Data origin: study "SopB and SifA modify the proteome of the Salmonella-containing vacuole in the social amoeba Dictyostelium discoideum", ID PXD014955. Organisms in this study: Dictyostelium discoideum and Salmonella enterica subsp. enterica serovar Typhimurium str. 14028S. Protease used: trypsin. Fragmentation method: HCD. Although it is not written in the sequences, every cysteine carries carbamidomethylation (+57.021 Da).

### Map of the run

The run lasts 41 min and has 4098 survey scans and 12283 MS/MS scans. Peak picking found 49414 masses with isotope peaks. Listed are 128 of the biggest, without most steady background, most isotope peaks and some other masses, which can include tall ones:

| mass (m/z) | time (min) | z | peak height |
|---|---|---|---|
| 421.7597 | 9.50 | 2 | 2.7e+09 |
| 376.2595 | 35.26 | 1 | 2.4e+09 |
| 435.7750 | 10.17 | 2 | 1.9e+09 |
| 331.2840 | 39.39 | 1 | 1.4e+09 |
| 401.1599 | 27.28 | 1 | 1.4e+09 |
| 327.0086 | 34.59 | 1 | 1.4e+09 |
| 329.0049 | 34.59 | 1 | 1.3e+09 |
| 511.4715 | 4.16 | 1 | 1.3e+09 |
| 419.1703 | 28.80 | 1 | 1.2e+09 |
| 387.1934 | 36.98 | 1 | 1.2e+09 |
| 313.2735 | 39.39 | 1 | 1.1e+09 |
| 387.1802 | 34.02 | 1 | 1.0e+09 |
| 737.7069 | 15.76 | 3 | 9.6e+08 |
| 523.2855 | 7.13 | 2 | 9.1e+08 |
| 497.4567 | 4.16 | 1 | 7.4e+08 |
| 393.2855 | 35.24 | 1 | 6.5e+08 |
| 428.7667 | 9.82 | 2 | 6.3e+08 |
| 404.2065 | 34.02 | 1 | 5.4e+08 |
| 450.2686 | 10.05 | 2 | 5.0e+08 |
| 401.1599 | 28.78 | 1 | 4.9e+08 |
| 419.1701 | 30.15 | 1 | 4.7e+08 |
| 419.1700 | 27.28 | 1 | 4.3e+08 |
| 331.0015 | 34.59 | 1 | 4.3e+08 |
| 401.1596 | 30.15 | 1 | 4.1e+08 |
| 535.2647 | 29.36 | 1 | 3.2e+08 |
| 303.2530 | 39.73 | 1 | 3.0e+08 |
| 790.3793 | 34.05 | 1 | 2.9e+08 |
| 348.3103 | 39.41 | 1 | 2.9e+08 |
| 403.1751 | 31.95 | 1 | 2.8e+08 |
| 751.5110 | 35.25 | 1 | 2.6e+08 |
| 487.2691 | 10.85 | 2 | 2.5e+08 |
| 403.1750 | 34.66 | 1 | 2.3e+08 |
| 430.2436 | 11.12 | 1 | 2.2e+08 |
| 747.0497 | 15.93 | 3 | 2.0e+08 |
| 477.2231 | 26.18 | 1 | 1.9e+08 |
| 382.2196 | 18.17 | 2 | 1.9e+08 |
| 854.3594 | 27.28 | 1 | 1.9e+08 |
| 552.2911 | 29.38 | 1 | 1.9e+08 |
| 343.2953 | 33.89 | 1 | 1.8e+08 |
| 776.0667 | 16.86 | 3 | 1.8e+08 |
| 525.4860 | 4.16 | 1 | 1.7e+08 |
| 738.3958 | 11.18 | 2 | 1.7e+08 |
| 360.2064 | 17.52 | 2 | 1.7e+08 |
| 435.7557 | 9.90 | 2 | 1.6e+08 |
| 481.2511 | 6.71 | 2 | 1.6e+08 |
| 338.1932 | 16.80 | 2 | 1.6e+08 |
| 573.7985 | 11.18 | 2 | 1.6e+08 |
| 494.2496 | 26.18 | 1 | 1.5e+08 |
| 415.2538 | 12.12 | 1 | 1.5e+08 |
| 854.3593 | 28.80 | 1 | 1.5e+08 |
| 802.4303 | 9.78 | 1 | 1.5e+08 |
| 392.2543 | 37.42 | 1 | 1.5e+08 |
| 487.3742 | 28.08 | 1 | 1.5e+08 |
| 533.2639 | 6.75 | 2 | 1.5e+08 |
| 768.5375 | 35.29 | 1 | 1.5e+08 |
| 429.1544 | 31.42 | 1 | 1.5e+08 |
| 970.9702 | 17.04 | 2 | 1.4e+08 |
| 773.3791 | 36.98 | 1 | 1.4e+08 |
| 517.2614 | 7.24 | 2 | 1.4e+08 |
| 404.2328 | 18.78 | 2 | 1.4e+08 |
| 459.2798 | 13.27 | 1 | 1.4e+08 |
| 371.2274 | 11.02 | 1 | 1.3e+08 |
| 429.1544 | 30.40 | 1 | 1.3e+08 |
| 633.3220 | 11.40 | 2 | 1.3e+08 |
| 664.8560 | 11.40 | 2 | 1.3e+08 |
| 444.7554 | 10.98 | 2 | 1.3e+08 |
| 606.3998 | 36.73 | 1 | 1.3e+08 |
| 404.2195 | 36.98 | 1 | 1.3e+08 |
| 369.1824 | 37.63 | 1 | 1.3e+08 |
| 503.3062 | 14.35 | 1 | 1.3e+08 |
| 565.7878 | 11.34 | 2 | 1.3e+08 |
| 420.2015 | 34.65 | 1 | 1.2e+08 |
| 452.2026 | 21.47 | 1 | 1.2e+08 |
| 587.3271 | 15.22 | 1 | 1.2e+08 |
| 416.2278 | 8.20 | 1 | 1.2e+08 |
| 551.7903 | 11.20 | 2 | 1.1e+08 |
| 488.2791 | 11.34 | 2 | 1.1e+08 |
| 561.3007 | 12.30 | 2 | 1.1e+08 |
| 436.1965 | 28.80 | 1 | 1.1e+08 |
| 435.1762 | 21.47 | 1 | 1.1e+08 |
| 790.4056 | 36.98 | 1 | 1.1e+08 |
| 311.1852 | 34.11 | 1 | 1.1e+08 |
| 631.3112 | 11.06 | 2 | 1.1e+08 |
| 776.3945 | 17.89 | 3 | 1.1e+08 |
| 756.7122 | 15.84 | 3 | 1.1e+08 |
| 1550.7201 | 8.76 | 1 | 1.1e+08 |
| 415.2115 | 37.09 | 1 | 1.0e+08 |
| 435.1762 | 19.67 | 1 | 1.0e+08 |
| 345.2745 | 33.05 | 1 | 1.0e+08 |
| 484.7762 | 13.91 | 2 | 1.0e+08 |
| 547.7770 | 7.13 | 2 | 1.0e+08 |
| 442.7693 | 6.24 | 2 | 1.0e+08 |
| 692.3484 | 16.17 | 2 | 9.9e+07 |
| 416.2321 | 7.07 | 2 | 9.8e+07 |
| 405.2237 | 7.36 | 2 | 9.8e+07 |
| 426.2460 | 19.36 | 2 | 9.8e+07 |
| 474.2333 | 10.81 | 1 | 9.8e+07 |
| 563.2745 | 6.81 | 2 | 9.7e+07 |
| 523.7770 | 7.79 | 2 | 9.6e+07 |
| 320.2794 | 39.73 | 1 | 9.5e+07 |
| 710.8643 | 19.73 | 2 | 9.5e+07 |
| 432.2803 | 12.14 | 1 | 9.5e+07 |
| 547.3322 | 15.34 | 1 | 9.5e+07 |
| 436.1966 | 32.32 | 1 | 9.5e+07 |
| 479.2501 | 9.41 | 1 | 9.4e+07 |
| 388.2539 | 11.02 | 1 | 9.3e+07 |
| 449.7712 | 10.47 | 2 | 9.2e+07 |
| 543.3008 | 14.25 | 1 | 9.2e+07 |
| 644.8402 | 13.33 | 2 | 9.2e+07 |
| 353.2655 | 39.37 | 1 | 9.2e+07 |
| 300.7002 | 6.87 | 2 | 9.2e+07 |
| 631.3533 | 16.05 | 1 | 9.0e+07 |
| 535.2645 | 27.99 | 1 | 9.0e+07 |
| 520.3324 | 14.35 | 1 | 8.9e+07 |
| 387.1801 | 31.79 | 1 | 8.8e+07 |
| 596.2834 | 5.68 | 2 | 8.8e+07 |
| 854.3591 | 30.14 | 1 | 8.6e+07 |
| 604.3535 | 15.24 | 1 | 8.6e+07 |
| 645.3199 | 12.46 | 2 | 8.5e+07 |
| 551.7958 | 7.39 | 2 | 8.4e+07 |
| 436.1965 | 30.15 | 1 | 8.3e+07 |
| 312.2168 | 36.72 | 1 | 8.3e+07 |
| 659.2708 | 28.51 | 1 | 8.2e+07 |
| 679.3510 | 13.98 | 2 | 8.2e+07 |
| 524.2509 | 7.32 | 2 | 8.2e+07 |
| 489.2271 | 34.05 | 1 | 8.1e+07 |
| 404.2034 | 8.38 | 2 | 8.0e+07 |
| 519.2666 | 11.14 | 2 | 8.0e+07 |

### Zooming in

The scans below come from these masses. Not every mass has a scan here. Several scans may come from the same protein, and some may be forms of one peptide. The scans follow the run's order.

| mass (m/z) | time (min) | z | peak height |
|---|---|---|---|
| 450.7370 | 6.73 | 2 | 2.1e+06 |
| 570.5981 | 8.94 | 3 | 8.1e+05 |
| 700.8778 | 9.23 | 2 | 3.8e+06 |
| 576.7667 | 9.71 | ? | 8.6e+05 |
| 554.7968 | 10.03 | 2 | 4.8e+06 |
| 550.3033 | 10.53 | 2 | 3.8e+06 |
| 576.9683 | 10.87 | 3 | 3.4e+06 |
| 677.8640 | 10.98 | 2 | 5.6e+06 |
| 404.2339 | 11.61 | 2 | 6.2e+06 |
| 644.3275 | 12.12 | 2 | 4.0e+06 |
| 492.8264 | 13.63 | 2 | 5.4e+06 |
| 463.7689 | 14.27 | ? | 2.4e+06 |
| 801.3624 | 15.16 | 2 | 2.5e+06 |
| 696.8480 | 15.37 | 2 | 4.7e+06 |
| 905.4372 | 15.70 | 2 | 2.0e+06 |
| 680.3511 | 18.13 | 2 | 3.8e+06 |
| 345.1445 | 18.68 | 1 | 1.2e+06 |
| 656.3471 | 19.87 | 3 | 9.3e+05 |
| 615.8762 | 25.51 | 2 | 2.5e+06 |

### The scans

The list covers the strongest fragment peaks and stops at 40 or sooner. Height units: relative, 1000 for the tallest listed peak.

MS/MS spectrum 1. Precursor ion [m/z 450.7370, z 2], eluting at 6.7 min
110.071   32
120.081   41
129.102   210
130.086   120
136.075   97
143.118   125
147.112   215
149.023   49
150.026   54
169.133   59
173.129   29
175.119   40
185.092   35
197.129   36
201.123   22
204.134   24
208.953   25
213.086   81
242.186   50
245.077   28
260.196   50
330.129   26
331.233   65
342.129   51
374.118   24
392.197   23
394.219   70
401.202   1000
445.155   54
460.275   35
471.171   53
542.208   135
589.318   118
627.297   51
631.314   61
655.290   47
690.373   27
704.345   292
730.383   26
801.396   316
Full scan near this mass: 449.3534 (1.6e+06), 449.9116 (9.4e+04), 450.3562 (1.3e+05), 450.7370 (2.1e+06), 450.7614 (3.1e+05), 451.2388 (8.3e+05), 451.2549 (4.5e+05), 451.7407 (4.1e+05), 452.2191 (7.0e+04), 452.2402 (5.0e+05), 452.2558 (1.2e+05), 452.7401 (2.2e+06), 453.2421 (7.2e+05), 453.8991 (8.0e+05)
Proposed sequence: VPDEEALK (prob. 99%)
Source protein: von Willebrand factor A domain-containing protein DDB_G0286969 (DDB_G0286969, C7G046)
Fragment assignments: {"129.102": "y1-H2O", "130.086": "y1-NH3", "147.112": "y1", "169.133": "a2", "185.092": "int(PD-CO)", "197.129": "b2", "213.086": "int(PD)", "242.186": "y2-H2O", "245.077": "int(DE)", "260.196": "y2", "330.129": "int(EEA)", "331.233": "y3", "342.129": "int(PDE)", "374.118": "int(DEE)", "392.197": "y7-H2O(2+)", "401.202": "y7(2+)", "445.155": "int(DEEA)", "460.275": "y4", "471.171": "int(PDEE)", "542.208": "int(PDEEA)", "589.318": "y5", "655.290": "int(PDEEAL)", "704.345": "y6", "801.396": "y7"}

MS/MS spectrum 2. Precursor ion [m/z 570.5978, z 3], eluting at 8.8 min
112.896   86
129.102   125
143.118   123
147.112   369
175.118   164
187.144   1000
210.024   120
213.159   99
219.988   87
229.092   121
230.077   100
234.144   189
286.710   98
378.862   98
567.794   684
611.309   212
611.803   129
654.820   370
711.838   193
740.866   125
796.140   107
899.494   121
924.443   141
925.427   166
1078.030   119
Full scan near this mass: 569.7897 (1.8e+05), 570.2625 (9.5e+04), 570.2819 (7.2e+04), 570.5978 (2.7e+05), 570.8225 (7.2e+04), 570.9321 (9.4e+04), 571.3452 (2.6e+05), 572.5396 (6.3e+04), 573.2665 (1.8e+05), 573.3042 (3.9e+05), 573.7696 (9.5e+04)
Proposed sequence: DGGGNSSPYRPGQGFGR as its M+1 isotope (prob. 90%)
Source protein: von Willebrand factor A domain-containing protein DDB_G0286969 (DDB_G0286969, C7G046)
Fragment assignments: {"175.118": "y1", "229.092": "int(GGN)", "230.077": "b3", "567.794": "y10(2+)", "611.309": "y11(2+)", "654.820": "y12(2+)", "711.838": "y13(2+)"}

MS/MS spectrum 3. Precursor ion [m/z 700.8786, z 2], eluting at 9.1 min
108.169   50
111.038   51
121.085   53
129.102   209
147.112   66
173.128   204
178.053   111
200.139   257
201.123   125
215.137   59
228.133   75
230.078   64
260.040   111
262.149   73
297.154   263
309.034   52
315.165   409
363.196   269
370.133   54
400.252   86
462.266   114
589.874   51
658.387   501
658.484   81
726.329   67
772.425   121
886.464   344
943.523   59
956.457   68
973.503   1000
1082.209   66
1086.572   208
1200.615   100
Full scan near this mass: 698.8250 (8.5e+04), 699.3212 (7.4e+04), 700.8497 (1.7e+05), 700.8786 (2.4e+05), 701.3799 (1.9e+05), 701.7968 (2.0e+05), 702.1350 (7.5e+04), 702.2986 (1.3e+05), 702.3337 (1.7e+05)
Proposed sequence: VTNISNNPVVTSR (prob. 99%)
Source protein: von Willebrand factor A domain-containing protein DDB_G0286969 (DDB_G0286969, C7G046)
Fragment assignments: {"173.128": "a2", "200.139": "int(NI-CO)", "201.123": "b2", "228.133": "int(NI)", "262.149": "y2", "297.154": "b3-H2O", "315.165": "b3", "363.196": "y3", "462.266": "y4", "658.387": "y6", "726.329": "b7-NH3", "772.425": "y7", "886.464": "y8", "956.457": "y9-NH3", "973.503": "y9", "1086.572": "y10", "1200.615": "y11"}

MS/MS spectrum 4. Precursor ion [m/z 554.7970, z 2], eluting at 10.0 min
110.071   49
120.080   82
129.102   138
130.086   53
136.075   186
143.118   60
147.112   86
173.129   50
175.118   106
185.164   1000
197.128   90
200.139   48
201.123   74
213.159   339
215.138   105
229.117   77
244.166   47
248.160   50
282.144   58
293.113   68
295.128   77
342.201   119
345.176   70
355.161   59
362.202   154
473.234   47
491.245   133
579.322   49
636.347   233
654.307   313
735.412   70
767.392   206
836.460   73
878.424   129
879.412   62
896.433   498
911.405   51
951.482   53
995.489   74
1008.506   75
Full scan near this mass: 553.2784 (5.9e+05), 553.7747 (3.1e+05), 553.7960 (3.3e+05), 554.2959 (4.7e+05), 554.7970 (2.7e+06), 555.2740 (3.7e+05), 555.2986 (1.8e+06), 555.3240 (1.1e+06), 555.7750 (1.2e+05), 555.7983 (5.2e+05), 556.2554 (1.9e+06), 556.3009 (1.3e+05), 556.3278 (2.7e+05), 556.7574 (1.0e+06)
Proposed sequence: LVEIYENTK (prob. 99%)
Source protein: von Willebrand factor A domain-containing protein DDB_G0286969 (DDB_G0286969, C7G046)
Fragment assignments: {"129.102": "y1-H2O", "130.086": "y1-NH3", "136.075": "immonium Y", "147.112": "y1", "185.164": "a2", "201.123": "int(VE-CO)", "213.159": "b2", "229.117": "int(VE)", "248.160": "y2", "293.113": "int(YE)", "342.201": "b3", "345.176": "y3-NH3", "362.202": "y3", "473.234": "y4-H2O", "491.245": "y4", "654.307": "y5", "767.392": "y6", "878.424": "y7-H2O", "879.412": "y7-NH3", "896.433": "y7"}

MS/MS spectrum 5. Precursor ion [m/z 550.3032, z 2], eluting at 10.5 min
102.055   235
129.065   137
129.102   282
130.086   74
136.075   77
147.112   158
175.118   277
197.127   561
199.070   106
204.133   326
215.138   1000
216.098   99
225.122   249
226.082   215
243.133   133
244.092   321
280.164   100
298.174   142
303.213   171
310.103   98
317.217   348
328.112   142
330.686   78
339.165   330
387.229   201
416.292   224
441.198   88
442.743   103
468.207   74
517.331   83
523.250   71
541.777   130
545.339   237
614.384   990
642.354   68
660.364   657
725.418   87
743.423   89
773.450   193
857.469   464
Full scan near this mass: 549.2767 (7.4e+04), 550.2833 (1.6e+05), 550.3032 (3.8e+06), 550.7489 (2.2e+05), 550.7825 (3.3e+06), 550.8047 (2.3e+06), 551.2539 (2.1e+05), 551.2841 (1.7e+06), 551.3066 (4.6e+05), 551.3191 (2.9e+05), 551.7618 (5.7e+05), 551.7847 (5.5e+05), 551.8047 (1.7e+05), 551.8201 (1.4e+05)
Proposed sequence: EINEPTVLGK (prob. 99%)
Source protein: von Willebrand factor A domain-containing protein DDB_G0286969 (DDB_G0286969, C7G046)
Fragment assignments: {"102.055": "a1", "129.102": "y1-H2O", "130.086": "y1-NH3", "147.112": "y1", "204.133": "y2", "215.138": "a2", "216.098": "int(NE-CO)", "225.122": "b2-H2O", "226.082": "int(NE-H2O)", "243.133": "b2", "244.092": "int(NE)", "280.164": "int(PTV-H2O)", "298.174": "int(PTV)", "317.217": "y3", "339.165": "b3-H2O", "468.207": "b4-H2O", "517.331": "y5", "614.384": "y6", "725.418": "y7-H2O", "743.423": "y7", "857.469": "y8"}

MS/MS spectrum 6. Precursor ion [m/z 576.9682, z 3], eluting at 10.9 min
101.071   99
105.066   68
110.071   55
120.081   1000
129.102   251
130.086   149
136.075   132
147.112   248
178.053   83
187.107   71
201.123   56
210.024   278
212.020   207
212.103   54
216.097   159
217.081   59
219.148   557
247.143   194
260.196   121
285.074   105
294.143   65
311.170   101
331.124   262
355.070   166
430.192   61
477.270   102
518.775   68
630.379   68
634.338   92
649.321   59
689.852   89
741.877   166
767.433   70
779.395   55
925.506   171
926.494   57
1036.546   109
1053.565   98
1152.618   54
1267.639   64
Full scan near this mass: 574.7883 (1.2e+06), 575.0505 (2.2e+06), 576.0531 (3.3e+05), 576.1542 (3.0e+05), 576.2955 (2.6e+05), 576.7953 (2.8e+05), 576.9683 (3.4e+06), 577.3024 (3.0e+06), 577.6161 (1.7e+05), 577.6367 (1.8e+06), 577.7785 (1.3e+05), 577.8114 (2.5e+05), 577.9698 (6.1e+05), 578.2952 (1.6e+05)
Proposed sequence: VFSQDVQGTHQELLK (prob. 99%)
Source protein: von Willebrand factor A domain-containing protein DDB_G0286969 (DDB_G0286969, C7G046)
Fragment assignments: {"101.071": "immonium Q", "110.071": "immonium H", "120.081": "immonium F", "129.102": "y1-H2O", "130.086": "y1-NH3", "147.112": "y1", "216.097": "int(SQ)", "219.148": "a2", "247.143": "b2", "260.196": "y2", "331.124": "int(SQD)", "430.192": "int(SQDV)", "518.775": "y9-NH3(2+)", "630.379": "y5", "634.338": "y11(2+)", "689.852": "y12-NH3(2+)", "741.877": "y13(2+)", "767.433": "y6", "925.506": "y8", "1036.546": "y9-NH3", "1053.565": "y9"}

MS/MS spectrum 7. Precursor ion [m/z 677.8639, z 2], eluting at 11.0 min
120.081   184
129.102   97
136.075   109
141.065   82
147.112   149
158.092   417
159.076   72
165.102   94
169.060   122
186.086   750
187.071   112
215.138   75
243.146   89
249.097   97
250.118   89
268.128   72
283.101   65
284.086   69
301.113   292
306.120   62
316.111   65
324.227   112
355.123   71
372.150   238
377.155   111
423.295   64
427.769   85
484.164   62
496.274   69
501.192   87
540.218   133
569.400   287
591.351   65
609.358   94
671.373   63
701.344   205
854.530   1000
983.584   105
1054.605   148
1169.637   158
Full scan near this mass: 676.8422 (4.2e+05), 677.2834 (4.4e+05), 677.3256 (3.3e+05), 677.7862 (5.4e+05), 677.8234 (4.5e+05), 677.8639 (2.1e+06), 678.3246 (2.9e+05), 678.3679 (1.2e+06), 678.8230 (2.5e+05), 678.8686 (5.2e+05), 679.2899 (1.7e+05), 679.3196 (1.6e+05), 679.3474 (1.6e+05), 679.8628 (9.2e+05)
Proposed sequence: NADAEPSTPIIVK (prob. 99%)
Source protein: von Willebrand factor A domain-containing protein DDB_G0286969 (DDB_G0286969, C7G046)
Fragment assignments: {"129.102": "y1-H2O", "147.112": "y1", "158.092": "a2", "159.076": "int(AD-CO)", "169.060": "b2-NH3", "186.086": "b2", "187.071": "int(AD)", "283.101": "b3-H2O", "284.086": "b3-NH3", "301.113": "b3", "316.111": "int(DAE)", "324.227": "int(PII)", "355.123": "b4-NH3", "372.150": "b4", "423.295": "int(PIIV)", "427.769": "y8(2+)", "484.164": "b5-NH3", "496.274": "int(PSTPI)", "501.192": "b5", "569.400": "y5", "609.358": "int(PSTPII)", "854.530": "y8", "1054.605": "y10", "1169.637": "y11"}

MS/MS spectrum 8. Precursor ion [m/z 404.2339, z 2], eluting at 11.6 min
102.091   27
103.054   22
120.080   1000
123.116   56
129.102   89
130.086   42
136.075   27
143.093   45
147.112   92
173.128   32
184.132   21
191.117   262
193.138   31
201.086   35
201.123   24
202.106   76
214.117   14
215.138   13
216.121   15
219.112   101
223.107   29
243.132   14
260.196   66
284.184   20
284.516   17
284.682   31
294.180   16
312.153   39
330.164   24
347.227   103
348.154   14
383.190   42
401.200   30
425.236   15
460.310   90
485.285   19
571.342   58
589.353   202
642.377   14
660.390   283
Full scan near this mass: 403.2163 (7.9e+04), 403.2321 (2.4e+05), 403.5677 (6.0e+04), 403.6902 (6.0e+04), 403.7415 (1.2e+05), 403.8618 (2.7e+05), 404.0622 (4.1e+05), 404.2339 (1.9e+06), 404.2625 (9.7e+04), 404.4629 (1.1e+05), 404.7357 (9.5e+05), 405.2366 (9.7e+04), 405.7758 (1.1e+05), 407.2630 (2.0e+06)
Proposed sequence: FAELSLK (prob. 99%)
Source protein: von Willebrand factor A domain-containing protein DDB_G0286969 (DDB_G0286969, C7G046)
Fragment assignments: {"120.080": "immonium F", "129.102": "y1-H2O", "130.086": "y1-NH3", "147.112": "y1", "173.128": "int(LS-CO)", "191.117": "a2", "201.086": "int(AE)", "201.123": "int(LS)", "215.138": "int(EL-CO)", "219.112": "b2", "243.132": "int(EL)", "260.196": "y2", "312.153": "int(ELS-H2O)", "330.164": "int(ELS)", "347.227": "y3", "348.154": "b3", "401.200": "int(AELS)", "460.310": "y4", "571.342": "y5-H2O", "589.353": "y5", "642.377": "y6-H2O", "660.390": "y6"}

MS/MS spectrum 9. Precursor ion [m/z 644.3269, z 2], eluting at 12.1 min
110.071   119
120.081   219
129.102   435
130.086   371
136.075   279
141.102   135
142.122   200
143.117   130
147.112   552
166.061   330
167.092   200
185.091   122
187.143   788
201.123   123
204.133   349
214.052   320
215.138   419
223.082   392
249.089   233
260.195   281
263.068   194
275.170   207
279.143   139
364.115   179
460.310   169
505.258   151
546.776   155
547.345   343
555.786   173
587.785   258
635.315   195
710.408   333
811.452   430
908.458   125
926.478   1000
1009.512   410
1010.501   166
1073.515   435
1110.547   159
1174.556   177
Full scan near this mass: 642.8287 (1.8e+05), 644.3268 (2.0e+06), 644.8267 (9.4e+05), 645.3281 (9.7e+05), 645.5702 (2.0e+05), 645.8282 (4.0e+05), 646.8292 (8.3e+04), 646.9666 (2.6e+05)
Proposed sequence: ITM(ox)DTYSSLIK (prob. 99%)
Source protein: von Willebrand factor A domain-containing protein DDB_G0286969 (DDB_G0286969, C7G046)
Fragment assignments: {"129.102": "y1-H2O", "130.086": "y1-NH3", "136.075": "immonium Y", "147.112": "y1", "187.143": "a2", "201.123": "int(SL)", "215.138": "b2", "249.089": "int(TM(ox))", "260.195": "y2", "263.068": "int(M(ox)D)", "364.115": "int(TM(ox)D)", "460.310": "y4", "547.345": "y5", "555.786": "y10-CH4SO(2+)", "587.785": "y10(2+)", "635.315": "p-H2O(2+)", "710.408": "y6", "811.452": "y7", "926.478": "y8", "1009.512": "y9-CH4SO", "1073.515": "y9", "1174.556": "y10"}

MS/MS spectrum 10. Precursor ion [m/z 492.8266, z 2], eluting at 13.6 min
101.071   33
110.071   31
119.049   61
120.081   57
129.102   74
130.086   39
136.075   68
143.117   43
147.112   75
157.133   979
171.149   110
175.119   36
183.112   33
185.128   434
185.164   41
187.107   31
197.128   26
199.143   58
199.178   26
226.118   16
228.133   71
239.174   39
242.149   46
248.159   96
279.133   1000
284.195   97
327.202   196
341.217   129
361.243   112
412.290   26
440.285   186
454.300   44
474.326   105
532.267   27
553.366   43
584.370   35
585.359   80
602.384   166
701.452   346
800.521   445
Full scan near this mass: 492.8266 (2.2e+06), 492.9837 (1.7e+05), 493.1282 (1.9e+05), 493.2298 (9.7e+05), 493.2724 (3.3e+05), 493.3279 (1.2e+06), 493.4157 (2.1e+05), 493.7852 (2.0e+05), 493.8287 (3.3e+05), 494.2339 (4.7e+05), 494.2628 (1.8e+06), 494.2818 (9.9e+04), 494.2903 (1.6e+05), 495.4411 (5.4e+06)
Proposed sequence: AIVVQLITK (prob. 99%)
Source protein: von Willebrand factor A domain-containing protein DDB_G0286969 (DDB_G0286969, C7G046)
Fragment assignments: {"101.071": "immonium Q", "129.102": "y1-H2O", "130.086": "y1-NH3", "147.112": "y1", "157.133": "a2", "171.149": "int(VV-CO)", "185.128": "b2", "199.143": "int(VV)", "228.133": "int(VQ)", "242.149": "int(QL)", "248.159": "y2", "284.195": "b3", "327.202": "int(VVQ)", "341.217": "int(VQL)", "361.243": "y3", "440.285": "int(IVVQ)", "454.300": "int(VQLI)", "474.326": "y4", "584.370": "y5-H2O", "585.359": "y5-NH3", "602.384": "y5", "701.452": "y6", "800.521": "y7"}

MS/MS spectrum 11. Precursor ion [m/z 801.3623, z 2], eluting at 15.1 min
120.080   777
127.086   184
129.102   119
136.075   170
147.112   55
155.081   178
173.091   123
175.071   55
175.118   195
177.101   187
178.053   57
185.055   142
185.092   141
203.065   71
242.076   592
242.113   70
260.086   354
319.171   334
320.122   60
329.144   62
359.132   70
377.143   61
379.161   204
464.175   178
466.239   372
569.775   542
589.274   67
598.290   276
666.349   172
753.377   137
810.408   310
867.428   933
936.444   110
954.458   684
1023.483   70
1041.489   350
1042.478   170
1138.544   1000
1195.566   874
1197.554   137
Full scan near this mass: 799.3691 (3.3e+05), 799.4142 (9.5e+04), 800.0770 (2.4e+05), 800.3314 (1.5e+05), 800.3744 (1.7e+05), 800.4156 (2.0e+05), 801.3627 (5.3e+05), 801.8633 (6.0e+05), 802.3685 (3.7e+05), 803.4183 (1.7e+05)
Proposed sequence: DSGFGPSSGGSSLFGSR (prob. 99%)
Source protein: von Willebrand factor A domain-containing protein DDB_G0286969 (DDB_G0286969, C7G046)
Fragment assignments: {"120.080": "immonium F", "127.086": "int(GP-CO)", "155.081": "int(GP)", "175.071": "a2", "175.118": "y1", "185.055": "b2-H2O", "185.092": "int(PS)", "203.065": "b2", "242.076": "b3-H2O", "242.113": "int(GPS)", "260.086": "b3", "319.171": "y3", "329.144": "int(GPSS)", "464.175": "b5", "466.239": "y4", "569.775": "y12(2+)", "598.290": "y13(2+)", "666.349": "y6", "810.408": "y8", "867.428": "y9", "936.444": "y10-H2O", "954.458": "y10", "1023.483": "y11-H2O", "1041.489": "y11", "1138.544": "y12", "1195.566": "y13"}

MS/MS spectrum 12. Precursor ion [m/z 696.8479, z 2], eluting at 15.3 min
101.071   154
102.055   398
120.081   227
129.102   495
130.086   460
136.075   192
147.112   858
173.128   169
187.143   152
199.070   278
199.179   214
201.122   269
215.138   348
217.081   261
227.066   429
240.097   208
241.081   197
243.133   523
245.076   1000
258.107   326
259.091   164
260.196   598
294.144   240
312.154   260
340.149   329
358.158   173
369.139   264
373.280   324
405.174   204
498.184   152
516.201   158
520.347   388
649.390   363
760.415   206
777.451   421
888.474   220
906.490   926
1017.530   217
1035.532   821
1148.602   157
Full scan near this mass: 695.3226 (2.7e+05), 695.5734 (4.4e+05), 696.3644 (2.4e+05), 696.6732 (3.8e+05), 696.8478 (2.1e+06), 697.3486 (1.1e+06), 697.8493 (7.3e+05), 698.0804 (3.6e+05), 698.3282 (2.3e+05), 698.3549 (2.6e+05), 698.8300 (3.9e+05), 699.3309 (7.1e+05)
Proposed sequence: EDLEEQEFIIK (prob. 99%)
Source protein: von Willebrand factor A domain-containing protein DDB_G0286969 (DDB_G0286969, C7G046)
Fragment assignments: {"101.071": "immonium Q", "102.055": "a1", "120.081": "immonium F", "129.102": "y1-H2O", "130.086": "y1-NH3", "147.112": "y1", "215.138": "int(LE-CO)", "217.081": "a2", "227.066": "b2-H2O", "240.097": "int(EQ-H2O)", "241.081": "int(EE-H2O)", "243.133": "int(LE)", "245.076": "b2", "258.107": "int(EQ)", "259.091": "int(EE)", "260.196": "y2", "340.149": "b3-H2O", "358.158": "b3", "373.280": "y3", "405.174": "int(QEF)", "520.347": "y4", "649.390": "y5", "760.415": "y6-NH3", "777.451": "y6", "888.474": "y7-H2O", "906.490": "y7", "1017.530": "y8-H2O", "1035.532": "y8"}

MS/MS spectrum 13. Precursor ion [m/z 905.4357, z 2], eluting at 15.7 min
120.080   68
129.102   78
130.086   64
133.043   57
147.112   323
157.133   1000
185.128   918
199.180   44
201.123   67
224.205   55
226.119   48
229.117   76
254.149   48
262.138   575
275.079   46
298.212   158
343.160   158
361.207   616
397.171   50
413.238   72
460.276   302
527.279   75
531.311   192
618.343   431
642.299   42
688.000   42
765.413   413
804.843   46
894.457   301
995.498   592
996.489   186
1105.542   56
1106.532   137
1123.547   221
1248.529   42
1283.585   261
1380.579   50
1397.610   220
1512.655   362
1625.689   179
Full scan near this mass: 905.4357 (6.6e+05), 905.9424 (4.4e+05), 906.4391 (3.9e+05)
Proposed sequence: AILDNCQTEFSAVVDK (prob. 99%)
Source protein: von Willebrand factor A domain-containing protein DDB_G0286969 (DDB_G0286969, C7G046)
Fragment assignments: {"120.080": "immonium F", "129.102": "y1-H2O", "130.086": "y1-NH3", "133.043": "immonium C(cam)", "147.112": "y1", "157.133": "a2", "185.128": "b2", "201.123": "int(LD-CO)", "229.117": "int(LD)", "262.138": "y2", "275.079": "int(NC)", "298.212": "b3", "343.160": "int(LDN)", "361.207": "y3", "413.238": "b4", "460.276": "y4", "527.279": "b5", "531.311": "y5", "618.343": "y6", "642.299": "y11(2+)", "765.413": "y7", "894.457": "y8", "995.498": "y9", "1105.542": "y10-H2O", "1106.532": "y10-NH3", "1123.547": "y10", "1283.585": "y11", "1512.655": "y13"}

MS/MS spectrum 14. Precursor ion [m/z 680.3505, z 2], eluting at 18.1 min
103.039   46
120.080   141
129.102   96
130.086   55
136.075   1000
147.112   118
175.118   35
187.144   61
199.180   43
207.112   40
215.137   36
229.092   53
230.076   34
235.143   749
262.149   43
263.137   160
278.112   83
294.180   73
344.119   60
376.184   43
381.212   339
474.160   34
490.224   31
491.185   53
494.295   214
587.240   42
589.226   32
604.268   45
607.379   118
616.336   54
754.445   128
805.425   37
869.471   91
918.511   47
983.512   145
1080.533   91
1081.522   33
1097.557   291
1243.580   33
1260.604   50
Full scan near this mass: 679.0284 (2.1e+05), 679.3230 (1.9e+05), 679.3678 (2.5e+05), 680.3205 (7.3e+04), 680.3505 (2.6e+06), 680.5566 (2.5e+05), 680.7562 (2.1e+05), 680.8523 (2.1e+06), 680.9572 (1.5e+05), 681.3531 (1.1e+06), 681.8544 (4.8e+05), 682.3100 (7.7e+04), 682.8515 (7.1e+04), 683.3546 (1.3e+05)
Proposed sequence: VYNNDFLLSFK (prob. 99%)
Source protein: von Willebrand factor A domain-containing protein DDB_G0286969 (DDB_G0286969, C7G046)
Fragment assignments: {"120.080": "immonium F", "129.102": "y1-H2O", "130.086": "y1-NH3", "136.075": "immonium Y", "147.112": "y1", "229.092": "int(NN)", "230.076": "int(ND)", "235.143": "a2", "263.137": "b2", "278.112": "int(YN)", "294.180": "y2", "344.119": "int(NND)", "376.184": "int(DFL)", "381.212": "y3", "490.224": "int(NDFL)", "491.185": "int(NNDF)", "494.295": "y4", "589.226": "b5-NH3", "607.379": "y5", "754.445": "y6", "869.471": "y7", "983.512": "y8", "1080.533": "y9-NH3", "1097.557": "y9"}

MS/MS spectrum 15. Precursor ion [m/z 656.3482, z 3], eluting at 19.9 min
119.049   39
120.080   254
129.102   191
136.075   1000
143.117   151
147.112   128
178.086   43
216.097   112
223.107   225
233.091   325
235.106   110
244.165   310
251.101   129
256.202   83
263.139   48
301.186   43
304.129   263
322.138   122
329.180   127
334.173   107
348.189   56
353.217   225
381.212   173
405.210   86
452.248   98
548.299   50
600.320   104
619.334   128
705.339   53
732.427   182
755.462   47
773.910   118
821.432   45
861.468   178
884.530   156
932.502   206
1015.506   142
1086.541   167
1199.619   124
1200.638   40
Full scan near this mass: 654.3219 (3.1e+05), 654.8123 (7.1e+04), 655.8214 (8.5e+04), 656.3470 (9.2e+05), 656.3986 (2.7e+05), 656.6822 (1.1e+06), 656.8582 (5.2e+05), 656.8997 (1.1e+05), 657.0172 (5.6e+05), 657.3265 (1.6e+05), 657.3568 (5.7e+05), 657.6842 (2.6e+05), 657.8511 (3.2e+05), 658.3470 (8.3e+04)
Proposed sequence: YSAVYAILAGHLDTTFPK (prob. 99%)
Source protein: von Willebrand factor A domain-containing protein DDB_G0286969 (DDB_G0286969, C7G046)
Fragment assignments: {"120.080": "immonium F", "129.102": "y1-H2O", "136.075": "immonium Y", "147.112": "y1", "223.107": "a2", "233.091": "b2-H2O", "235.106": "int(YA)", "244.165": "y2", "251.101": "b2", "263.139": "int(VY)", "304.129": "b3-H2O", "322.138": "b3", "334.173": "int(AVY)", "348.189": "int(YAI)", "405.210": "int(AVYA)", "600.320": "y11(2+)", "773.910": "y14(2+)", "821.432": "y7", "1015.506": "y9", "1086.541": "y10", "1199.619": "y11"}

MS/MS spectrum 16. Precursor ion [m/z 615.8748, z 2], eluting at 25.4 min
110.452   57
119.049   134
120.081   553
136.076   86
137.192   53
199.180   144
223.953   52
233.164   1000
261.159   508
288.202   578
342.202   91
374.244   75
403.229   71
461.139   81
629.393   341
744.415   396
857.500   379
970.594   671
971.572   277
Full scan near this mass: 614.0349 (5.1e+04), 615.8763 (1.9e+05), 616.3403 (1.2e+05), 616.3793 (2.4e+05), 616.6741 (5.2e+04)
Proposed sequence: FILLDLIDLR (prob. 99%)
Source protein: von Willebrand factor A domain-containing protein DDB_G0286969 (DDB_G0286969, C7G046)
Fragment assignments: {"120.081": "immonium F", "233.164": "a2", "261.159": "b2", "288.202": "y2", "342.202": "int(LLD)", "374.244": "b3", "403.229": "y3", "629.393": "y5", "744.415": "y6", "857.500": "y7", "970.594": "y8"}

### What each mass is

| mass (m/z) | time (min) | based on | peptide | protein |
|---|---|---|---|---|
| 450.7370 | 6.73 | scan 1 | VPDEEALK | DDB_G0286969 |
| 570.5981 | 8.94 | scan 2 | DGGGNSSPYRPGQGFGR as its M+1 isotope | DDB_G0286969 |
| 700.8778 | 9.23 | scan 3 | VTNISNNPVVTSR | DDB_G0286969 |
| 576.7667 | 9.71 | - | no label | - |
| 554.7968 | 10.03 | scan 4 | LVEIYENTK | DDB_G0286969 |
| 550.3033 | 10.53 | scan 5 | EINEPTVLGK | DDB_G0286969 |
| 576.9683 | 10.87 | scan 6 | VFSQDVQGTHQELLK | DDB_G0286969 |
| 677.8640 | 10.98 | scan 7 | NADAEPSTPIIVK | DDB_G0286969 |
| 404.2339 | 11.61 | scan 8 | FAELSLK | DDB_G0286969 |
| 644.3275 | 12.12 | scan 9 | ITM(ox)DTYSSLIK | DDB_G0286969 |
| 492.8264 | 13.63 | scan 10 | AIVVQLITK | DDB_G0286969 |
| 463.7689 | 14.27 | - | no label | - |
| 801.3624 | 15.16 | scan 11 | DSGFGPSSGGSSLFGSR | DDB_G0286969 |
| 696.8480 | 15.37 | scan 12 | EDLEEQEFIIK | DDB_G0286969 |
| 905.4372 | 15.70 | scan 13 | AILDNCQTEFSAVVDK | DDB_G0286969 |
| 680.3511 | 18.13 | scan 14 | VYNNDFLLSFK | DDB_G0286969 |
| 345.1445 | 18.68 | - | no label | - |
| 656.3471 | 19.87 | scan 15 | YSAVYAILAGHLDTTFPK | DDB_G0286969 |
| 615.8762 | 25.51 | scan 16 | FILLDLIDLR | DDB_G0286969 |

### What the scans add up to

- Scans 1, 2, 3, 4, 5, 6, 7, 8, 9, 10, 11, 12, 13, 14, 15 and 16: 16 peptides of von Willebrand factor A domain-containing protein DDB_G0286969 (DDB_G0286969, C7G046). These scans cover residues 1228-1238, 1290-1302, 1304-1318, 1327-1337, 1344-1351, 1367-1391, 1393-1408, 1417-1427, 1453-1461, 1500-1512, 1515-1524, 1644-1660, 1667-1683, 1787-1796 and 1910-1918 of its 2079 residues.